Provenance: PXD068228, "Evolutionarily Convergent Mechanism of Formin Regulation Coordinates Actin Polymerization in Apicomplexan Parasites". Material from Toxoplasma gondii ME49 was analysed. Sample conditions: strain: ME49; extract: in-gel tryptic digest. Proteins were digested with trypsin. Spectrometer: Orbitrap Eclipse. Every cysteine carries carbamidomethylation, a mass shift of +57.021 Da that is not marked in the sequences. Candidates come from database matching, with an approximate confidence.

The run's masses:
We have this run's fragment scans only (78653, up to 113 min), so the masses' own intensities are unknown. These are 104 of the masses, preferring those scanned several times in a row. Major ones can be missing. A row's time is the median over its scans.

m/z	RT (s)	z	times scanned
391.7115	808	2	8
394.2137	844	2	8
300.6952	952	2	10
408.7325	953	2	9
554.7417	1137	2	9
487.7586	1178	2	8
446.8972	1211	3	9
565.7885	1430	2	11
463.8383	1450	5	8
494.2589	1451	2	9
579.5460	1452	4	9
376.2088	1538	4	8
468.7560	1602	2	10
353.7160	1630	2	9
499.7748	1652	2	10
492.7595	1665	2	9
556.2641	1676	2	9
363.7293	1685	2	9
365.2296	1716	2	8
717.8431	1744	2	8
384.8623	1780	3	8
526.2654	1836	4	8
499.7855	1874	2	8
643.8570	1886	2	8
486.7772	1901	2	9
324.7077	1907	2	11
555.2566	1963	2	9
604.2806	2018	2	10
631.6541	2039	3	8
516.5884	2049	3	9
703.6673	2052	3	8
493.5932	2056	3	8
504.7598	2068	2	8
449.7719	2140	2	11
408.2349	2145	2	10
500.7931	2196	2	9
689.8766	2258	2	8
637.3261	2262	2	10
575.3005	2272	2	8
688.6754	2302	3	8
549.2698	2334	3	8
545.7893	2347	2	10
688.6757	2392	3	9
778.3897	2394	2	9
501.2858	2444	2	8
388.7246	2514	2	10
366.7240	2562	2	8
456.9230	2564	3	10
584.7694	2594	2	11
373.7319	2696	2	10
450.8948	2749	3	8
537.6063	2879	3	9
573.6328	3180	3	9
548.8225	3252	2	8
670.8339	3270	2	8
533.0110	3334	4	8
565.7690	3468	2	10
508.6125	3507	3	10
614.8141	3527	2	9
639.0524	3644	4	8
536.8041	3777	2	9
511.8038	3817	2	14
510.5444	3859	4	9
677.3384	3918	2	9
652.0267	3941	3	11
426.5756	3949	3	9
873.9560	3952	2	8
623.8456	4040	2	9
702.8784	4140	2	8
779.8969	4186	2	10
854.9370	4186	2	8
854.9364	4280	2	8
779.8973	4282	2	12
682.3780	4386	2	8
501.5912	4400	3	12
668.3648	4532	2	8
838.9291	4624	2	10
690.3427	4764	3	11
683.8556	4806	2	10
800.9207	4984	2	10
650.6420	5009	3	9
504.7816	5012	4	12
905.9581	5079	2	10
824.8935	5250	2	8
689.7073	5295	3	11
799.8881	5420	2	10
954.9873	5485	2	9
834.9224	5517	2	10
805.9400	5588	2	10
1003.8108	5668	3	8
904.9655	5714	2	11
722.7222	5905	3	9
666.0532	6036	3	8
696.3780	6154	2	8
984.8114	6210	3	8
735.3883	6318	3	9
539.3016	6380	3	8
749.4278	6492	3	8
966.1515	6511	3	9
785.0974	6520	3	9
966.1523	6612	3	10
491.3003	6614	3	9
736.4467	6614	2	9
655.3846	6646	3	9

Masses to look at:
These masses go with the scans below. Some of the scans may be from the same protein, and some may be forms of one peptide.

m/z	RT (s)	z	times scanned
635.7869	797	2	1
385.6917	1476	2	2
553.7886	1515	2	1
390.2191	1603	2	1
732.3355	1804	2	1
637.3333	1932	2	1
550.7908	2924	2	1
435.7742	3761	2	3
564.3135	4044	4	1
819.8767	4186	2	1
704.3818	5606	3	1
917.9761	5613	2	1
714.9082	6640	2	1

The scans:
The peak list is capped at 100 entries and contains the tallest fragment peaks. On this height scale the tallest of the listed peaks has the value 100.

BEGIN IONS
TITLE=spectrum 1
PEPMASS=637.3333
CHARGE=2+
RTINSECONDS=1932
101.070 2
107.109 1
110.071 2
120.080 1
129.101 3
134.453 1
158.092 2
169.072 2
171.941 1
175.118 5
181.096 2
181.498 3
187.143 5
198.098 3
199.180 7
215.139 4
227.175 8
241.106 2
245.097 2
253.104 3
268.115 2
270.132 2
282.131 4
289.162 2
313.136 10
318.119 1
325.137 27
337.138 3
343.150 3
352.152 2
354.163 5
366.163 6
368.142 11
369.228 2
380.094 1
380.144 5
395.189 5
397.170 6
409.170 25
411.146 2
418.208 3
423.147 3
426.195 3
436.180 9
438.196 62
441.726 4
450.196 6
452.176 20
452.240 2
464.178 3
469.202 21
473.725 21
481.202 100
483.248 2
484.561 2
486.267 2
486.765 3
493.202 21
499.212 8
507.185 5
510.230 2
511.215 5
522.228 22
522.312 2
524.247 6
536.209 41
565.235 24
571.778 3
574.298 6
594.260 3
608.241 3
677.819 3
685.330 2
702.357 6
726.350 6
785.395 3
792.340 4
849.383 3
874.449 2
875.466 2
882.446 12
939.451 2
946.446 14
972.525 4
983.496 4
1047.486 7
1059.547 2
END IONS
Annotated peaks:
  101.070 Imm-Q
  158.092 y1-NH3
  175.118 y1
  199.180 a2
  227.175 b2
  289.162 y3
  418.208 y4
  441.726 y9-CH4SO²⁺
  473.725 y9²⁺
  524.247 y10²⁺
  571.778 y11-H2O²⁺
  574.298 y6
  685.330 y7-NH3
  702.357 y7
  785.395 y8-CH4SO
  849.383 y8
  882.446 y9-CH4SO
  946.446 y9
  983.496 y10-CH4SO
  1047.486 y10
ID: ILTPM[+15.9949]QGVEGGR - 0.90

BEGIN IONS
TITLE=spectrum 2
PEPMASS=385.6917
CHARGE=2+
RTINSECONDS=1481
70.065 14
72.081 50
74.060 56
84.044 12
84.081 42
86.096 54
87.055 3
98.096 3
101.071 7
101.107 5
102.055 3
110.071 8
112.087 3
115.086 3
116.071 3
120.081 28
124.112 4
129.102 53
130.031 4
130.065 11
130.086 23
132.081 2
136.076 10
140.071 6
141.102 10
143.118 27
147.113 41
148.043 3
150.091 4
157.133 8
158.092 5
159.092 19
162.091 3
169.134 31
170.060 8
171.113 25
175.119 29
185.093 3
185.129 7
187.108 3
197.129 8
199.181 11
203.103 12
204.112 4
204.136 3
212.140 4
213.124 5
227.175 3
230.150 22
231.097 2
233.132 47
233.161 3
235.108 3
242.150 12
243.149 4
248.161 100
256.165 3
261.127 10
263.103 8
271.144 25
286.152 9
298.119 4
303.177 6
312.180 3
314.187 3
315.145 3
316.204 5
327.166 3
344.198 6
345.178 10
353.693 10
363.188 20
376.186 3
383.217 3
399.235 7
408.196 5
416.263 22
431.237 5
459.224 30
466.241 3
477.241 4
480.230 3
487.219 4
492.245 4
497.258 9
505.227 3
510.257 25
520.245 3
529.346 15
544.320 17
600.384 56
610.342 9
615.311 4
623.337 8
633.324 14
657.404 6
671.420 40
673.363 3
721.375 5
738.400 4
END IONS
Annotated peaks: no assignments
ID: no confident match

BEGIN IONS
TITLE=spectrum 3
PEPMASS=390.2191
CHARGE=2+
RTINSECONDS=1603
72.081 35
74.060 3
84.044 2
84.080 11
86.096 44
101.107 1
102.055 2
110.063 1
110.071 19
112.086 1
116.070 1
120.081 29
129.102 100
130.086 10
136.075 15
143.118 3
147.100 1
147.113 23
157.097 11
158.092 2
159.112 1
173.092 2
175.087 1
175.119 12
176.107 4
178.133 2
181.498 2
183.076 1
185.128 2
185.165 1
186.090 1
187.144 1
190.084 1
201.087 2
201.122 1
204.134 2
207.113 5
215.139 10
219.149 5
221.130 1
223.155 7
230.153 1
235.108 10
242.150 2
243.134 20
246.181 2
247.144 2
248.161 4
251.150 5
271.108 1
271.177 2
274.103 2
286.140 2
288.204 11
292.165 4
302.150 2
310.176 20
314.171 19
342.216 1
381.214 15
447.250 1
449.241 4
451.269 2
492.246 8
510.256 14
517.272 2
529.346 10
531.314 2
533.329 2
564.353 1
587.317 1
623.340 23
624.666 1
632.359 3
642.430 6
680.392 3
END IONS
Annotated peaks:
  72.081 Imm-V
  84.044 Imm-E-H2O
  84.080 Imm-K-NH3
  86.096 Imm-L/I
  101.107 Imm-K
  102.055 Imm-E
  129.102 a2
  130.086 y1-NH3
  136.075 Imm-Y
  147.113 y1
  157.097 b2
  173.092 internal EA-CO
  183.076 internal EA-H2O
  201.087 internal EA
  207.113 internal AY-CO
  215.139 internal LE-CO
  235.108 internal AY
  243.134 internal LE
  292.165 y2-H2O
  310.176 y2
  314.171 internal LEA
  381.214 y3
  492.246 y4-H2O
  510.256 y4
  623.340 y5
ID: GVLEAYK - 0.99

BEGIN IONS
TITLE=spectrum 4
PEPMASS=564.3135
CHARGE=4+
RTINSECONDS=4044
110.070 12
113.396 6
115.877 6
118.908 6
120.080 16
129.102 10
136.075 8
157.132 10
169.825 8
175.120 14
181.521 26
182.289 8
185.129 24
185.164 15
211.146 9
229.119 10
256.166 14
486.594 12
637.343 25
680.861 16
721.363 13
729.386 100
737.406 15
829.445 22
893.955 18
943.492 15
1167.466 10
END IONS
Annotated peaks:
  110.070 Imm-H
  157.132 a2
  175.120 y1
  185.129 b2
  211.146 internal LP
  229.119 internal VE
  256.166 b3
  486.594 y14³⁺
  637.343 y12²⁺
  680.861 y13²⁺
  729.386 y14²⁺
  737.406 y7
  829.445 y16²⁺
  893.955 y17²⁺
  943.492 y18²⁺
ID: IAALVESLPSPARPDGHGPTLR - 0.90

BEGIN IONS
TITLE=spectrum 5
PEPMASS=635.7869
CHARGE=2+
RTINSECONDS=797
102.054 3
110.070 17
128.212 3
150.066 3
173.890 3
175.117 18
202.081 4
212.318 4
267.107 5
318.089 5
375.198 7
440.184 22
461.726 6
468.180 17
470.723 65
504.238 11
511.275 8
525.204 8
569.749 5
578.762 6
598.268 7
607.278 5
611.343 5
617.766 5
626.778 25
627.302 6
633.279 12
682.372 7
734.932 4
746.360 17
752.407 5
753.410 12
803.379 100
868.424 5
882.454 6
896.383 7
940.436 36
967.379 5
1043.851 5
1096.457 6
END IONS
Annotated peaks:
  102.054 Imm-E
  110.070 Imm-H
  175.117 y1
  202.081 b3
  267.107 internal EH
  375.198 y3
  440.184 a5
  461.726 y8-H2O²⁺
  468.180 b5
  470.723 y8²⁺
  504.238 y4
  525.204 b6
  569.749 y10-H2O²⁺
  578.762 y10²⁺
  598.268 y11-H2O²⁺
  607.278 y11²⁺
  626.778 p-H2O²⁺
  633.279 y5
  746.360 y6
  803.379 y7
  896.383 b9
  940.436 y8
  1096.457 b11
ID: GGSEHGLEEAER - 0.99

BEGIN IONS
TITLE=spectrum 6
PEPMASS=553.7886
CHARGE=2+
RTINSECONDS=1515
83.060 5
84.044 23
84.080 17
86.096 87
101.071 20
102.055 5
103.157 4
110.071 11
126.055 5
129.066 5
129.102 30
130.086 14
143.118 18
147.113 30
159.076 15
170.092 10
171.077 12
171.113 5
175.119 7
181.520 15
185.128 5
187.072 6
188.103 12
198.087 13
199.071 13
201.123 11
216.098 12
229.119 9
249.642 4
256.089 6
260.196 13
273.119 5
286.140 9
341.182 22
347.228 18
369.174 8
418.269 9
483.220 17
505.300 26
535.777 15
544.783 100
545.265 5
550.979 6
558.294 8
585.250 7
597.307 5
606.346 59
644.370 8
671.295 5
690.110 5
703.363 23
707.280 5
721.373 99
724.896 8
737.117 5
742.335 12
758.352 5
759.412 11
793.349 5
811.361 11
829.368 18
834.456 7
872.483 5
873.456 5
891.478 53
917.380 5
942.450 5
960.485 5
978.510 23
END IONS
Annotated peaks:
  84.044 Imm-Q-NH3
  84.080 Imm-K-NH3
  86.096 Imm-L/I
  101.071 a1
  129.102 y1-H2O
  130.086 y1-NH3
  143.118 internal GL-CO
  147.113 y1
  159.076 internal SA
  171.113 internal GL
  188.103 a2
  198.087 b2-H2O
  199.071 b2-NH3
  201.123 internal SL
  216.098 b2
  229.119 internal LD
  256.089 b3-NH3
  260.196 y2
  273.119 b3
  286.140 internal GLD
  347.228 y3
  369.174 b4-NH3
  418.269 y4
  483.220 b5-H2O
  505.300 y5
  544.783 p-H2O²⁺
  585.250 b6-NH3
  606.346 y6
  671.295 b7-H2O
  703.363 y7-H2O
  721.373 y7
  742.335 b8-H2O
  829.368 b9-H2O
  834.456 y8
  891.478 y9
  942.450 b10-H2O
  978.510 y10
ID: QSGLDTSASLK - 0.99

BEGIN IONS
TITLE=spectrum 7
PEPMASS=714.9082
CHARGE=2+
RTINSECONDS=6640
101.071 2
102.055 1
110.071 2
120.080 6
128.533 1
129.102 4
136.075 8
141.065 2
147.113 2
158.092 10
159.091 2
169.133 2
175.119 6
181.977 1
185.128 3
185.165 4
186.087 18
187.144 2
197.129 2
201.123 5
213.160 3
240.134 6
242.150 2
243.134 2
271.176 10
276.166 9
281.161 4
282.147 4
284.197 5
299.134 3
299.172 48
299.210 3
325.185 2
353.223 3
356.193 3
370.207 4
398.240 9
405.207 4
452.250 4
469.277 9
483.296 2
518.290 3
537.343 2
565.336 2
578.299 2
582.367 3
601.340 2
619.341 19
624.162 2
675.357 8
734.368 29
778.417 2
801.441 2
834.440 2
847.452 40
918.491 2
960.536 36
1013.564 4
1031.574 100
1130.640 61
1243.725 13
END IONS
Annotated peaks:
  102.055 Imm-E
  158.092 a2
  175.119 y1
  185.128 internal AL
  185.165 internal LV-CO
  186.087 b2
  213.160 internal LV
  243.134 internal IE
  271.176 a3
  276.166 y2
  281.161 b3-H2O
  282.147 b3-NH3
  284.197 internal ALV
  299.172 b3
  398.240 b4
  405.207 y3
  452.250 b5-NH3
  469.277 b5
  518.290 y4
  565.336 b6-NH3
  619.341 y5
  734.368 y6
  847.452 y7
  960.536 y8
  1013.564 y9-H2O
  1031.574 y9
  1130.640 y10
  1243.725 y11
ID: NALVALLDTIETR - 0.99

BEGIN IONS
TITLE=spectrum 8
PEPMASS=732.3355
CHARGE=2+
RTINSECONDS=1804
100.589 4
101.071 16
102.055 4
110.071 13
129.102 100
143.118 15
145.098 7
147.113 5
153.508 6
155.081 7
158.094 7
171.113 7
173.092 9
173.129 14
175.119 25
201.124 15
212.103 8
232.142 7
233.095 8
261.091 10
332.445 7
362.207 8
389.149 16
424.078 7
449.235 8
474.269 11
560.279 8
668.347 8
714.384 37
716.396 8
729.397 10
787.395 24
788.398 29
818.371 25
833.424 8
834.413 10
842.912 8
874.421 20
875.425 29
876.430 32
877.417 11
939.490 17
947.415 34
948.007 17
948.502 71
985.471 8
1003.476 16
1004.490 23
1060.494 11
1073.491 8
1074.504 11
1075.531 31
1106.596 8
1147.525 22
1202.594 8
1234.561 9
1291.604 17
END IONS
Annotated peaks:
  102.055 Imm-E
  145.098 a2
  155.081 b2-H2O
  158.094 y1-NH3
  173.092 b2
  175.119 y1
  212.103 b3-H2O
  474.269 y4
  818.371 y7
  947.415 y8
  1060.494 y9
  1147.525 y10
  1234.561 y11
ID: ATGSSLENDDEGLR - 0.99

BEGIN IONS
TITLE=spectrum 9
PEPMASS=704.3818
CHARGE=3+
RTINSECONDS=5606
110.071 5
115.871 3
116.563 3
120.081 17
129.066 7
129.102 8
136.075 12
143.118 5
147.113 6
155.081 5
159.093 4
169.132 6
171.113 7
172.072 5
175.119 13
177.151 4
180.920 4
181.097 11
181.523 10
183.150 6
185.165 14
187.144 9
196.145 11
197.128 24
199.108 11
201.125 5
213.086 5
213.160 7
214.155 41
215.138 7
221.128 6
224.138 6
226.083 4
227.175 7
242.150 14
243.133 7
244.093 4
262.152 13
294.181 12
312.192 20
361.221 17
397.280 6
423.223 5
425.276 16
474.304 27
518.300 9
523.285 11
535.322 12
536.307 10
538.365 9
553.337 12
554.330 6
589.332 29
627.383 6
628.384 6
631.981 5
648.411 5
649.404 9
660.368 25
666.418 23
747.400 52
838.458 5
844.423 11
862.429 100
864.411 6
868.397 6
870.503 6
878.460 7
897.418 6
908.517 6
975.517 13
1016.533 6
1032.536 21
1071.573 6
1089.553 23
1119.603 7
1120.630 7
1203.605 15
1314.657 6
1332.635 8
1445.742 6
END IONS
Annotated peaks:
  143.118 internal GL-CO
  171.113 internal GL
  172.072 internal NG
  175.119 y1
  181.097 internal PT-H2O
  185.165 internal IV-CO
  187.144 internal TI-CO
  197.128 internal TI-H2O
  199.108 internal PT
  213.160 internal IV
  214.155 a2
  215.138 internal TI
  224.138 b2-H2O
  226.083 internal EN-H2O
  227.175 internal II
  242.150 b2
  243.133 internal LE
  244.093 internal EN
  262.152 y2
  294.181 internal IPT-H2O
  312.192 internal IPT
  361.221 y3
  423.223 b4-NH3
  425.276 internal IPTI
  474.304 y4
  535.322 b5-H2O
  536.307 b5-NH3
  538.365 internal PTIIL
  553.337 b5
  589.332 y5
  648.411 b6-H2O
  649.404 b6-NH3
  660.368 y6
  666.418 b6
  747.400 y7
  844.423 y8-H2O
  862.429 y8
  878.460 y17-NH3²⁺
  975.517 y9
  1032.536 y10
  1089.553 y11
  1119.603 b11-NH3
  1203.605 y12
  1332.635 y13
  1445.742 y14
ID: QIPTIILENGGLDSADIVSR - 0.99

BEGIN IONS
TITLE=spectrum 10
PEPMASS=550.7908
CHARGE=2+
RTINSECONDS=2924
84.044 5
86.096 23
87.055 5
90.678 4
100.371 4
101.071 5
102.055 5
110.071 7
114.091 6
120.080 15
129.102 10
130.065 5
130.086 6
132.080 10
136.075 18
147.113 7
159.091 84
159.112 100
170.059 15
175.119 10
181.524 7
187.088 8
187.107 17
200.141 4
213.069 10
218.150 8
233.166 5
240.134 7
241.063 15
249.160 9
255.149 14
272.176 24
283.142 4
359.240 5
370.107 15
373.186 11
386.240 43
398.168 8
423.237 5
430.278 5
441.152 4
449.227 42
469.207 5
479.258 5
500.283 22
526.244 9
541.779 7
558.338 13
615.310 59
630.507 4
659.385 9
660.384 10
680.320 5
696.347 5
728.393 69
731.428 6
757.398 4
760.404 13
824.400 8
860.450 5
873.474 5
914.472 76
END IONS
Annotated peaks:
  86.096 Imm-L/I
  87.055 Imm-N
  129.102 y1-H2O
  130.086 y1-NH3
  147.113 y1
  159.091 Imm-W
  159.112 a2
  187.107 b2
  200.141 y2-H2O
  218.150 y2
  240.134 internal PAA
  283.142 internal NPA
  373.186 b3
  386.240 y4
  398.168 internal DNPA
  449.227 y8-NH3²⁺
  500.283 y5
  541.779 p-H2O²⁺
  615.310 y6
  728.393 y7
  914.472 y8
ID: SVWLDNPAAK - 0.99

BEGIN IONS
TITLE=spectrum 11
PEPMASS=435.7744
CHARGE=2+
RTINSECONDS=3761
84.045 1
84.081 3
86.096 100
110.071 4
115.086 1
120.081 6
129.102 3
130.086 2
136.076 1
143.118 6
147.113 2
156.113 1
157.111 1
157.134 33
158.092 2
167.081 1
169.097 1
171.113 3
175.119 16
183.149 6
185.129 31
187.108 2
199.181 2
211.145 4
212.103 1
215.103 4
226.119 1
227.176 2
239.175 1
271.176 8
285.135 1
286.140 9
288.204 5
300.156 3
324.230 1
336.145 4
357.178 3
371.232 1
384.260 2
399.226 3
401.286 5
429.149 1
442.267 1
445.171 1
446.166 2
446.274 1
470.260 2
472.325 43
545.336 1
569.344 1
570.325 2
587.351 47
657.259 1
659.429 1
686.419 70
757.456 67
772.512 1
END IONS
Annotated peaks:
  86.096 Imm-L/I
  143.118 internal AV-CO
  157.134 a2
  158.092 y1-NH3
  171.113 internal AV
  175.119 y1
  185.129 b2
  187.108 internal VD-CO
  199.181 internal IL-CO
  215.103 internal VD
  227.176 internal IL
  271.176 y2-NH3
  286.140 internal AVD
  288.204 y2
  300.156 internal DAI
  357.178 internal AVDA
  371.232 a4
  384.260 y3-NH3
  399.226 b4
  401.286 y3
  442.267 a5
  470.260 b5
  472.325 y4
  569.344 y5-H2O
  570.325 y5-NH3
  587.351 y5
  686.419 y6
  757.456 y7
ID: IAVDAILR - 0.99

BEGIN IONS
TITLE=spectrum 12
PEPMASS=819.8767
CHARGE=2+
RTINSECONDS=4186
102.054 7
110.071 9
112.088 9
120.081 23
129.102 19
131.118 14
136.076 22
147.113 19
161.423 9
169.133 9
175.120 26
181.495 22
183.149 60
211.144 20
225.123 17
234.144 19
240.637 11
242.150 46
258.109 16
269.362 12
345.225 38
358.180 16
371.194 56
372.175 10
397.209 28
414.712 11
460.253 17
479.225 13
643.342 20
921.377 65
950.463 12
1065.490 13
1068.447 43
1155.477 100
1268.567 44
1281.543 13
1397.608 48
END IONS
Annotated peaks:
  102.054 Imm-E
  112.088 Imm-R-NH3
  120.081 Imm-F
  175.120 y1
  225.123 b2-NH3
  242.150 b2
  258.109 internal QE
  345.225 y3
  371.194 b3
  460.253 y4
  921.377 y8
  1068.447 y9
  1155.477 y10
  1268.567 y11
  1397.608 y12
ID: LQEISFGCEDDGLR - 0.99

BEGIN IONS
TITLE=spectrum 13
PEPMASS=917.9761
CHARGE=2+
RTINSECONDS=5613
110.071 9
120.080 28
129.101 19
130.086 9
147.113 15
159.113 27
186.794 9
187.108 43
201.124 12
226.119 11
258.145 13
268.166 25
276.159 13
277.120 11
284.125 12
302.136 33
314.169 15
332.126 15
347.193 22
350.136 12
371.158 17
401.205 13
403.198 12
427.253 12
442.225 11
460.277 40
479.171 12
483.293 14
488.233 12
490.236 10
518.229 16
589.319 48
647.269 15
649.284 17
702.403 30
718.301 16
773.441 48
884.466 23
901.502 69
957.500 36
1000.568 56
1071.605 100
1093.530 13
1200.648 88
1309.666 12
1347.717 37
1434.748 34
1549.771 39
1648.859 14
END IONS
Annotated peaks:
  120.080 Imm-F
  129.101 y1-H2O
  130.086 y1-NH3
  147.113 y1
  159.113 a2
  187.108 b2
  258.145 y2-H2O
  268.166 b3-H2O
  276.159 y2
  277.120 internal FE
  284.125 internal SVD-H2O
  302.136 internal SVD
  314.169 internal ALE
  332.126 internal DSF-H2O
  347.193 y3
  350.136 internal DSF
  401.205 b4
  427.253 internal ALEL
  460.277 y4
  488.233 b5
  589.319 y5
  702.403 y6
  773.441 y7
  884.466 y8-NH3
  901.502 y8
  1000.568 y9
  1071.605 y10
  1200.648 y11
  1347.717 y12
  1434.748 y13
  1549.771 y14
ID: VSVDSFEAVQALELAEK - 0.99

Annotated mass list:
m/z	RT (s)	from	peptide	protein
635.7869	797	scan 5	GGSEHGLEEAER	CCT-beta (A0A125YLE3)
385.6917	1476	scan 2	no label	-
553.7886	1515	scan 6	QSGLDTSASLK	CCT-beta (A0A125YLE3)
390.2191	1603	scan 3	GVLEAYK	CCT-beta (A0A125YLE3)
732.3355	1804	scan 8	ATGSSLENDDEGLR	Condensin complex subunit 1 C-terminal domain-containing protein (S8F0D3)
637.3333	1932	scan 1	ILTPM[+15.9949]QGVEGGR	CCT-beta (A0A125YLE3)
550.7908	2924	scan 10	SVWLDNPAAK	CCT-beta (A0A125YLE3)
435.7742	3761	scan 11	IAVDAILR	CCT-beta (A0A125YLE3)
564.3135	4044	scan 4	IAALVESLPSPARPDGHGPTLR	Condensin complex subunit 1 C-terminal domain-containing protein (S8F0D3)
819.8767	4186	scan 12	LQEISFGCEDDGLR	CCT-beta (A0A125YLE3)
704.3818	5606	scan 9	QIPTIILENGGLDSADIVSR	CCT-beta (A0A125YLE3)
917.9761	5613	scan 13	VSVDSFEAVQALELAEK	CCT-beta (A0A125YLE3)
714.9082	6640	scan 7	NALVALLDTIETR	Condensin complex subunit 1 C-terminal domain-containing protein (S8F0D3)

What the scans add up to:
- Scans 1, 3, 5, 6, 9, 10, 11, 12 and 13: 9 peptides of CCT-beta (TGME49_243710, A0A125YLE3). These scans cover residues 50-61, 77-86, 145-158, 184-191, 259-275, 380-391, 412-422, 482-501 and 529-535 of its 568 residues.
- Scans 4, 7 and 8: 3 peptides of Condensin complex subunit 1 C-terminal domain-containing protein (TGME49_255240, S8F0D3). These scans cover residues 241-262, 561-573 and 1408-1421 of its 2466 residues.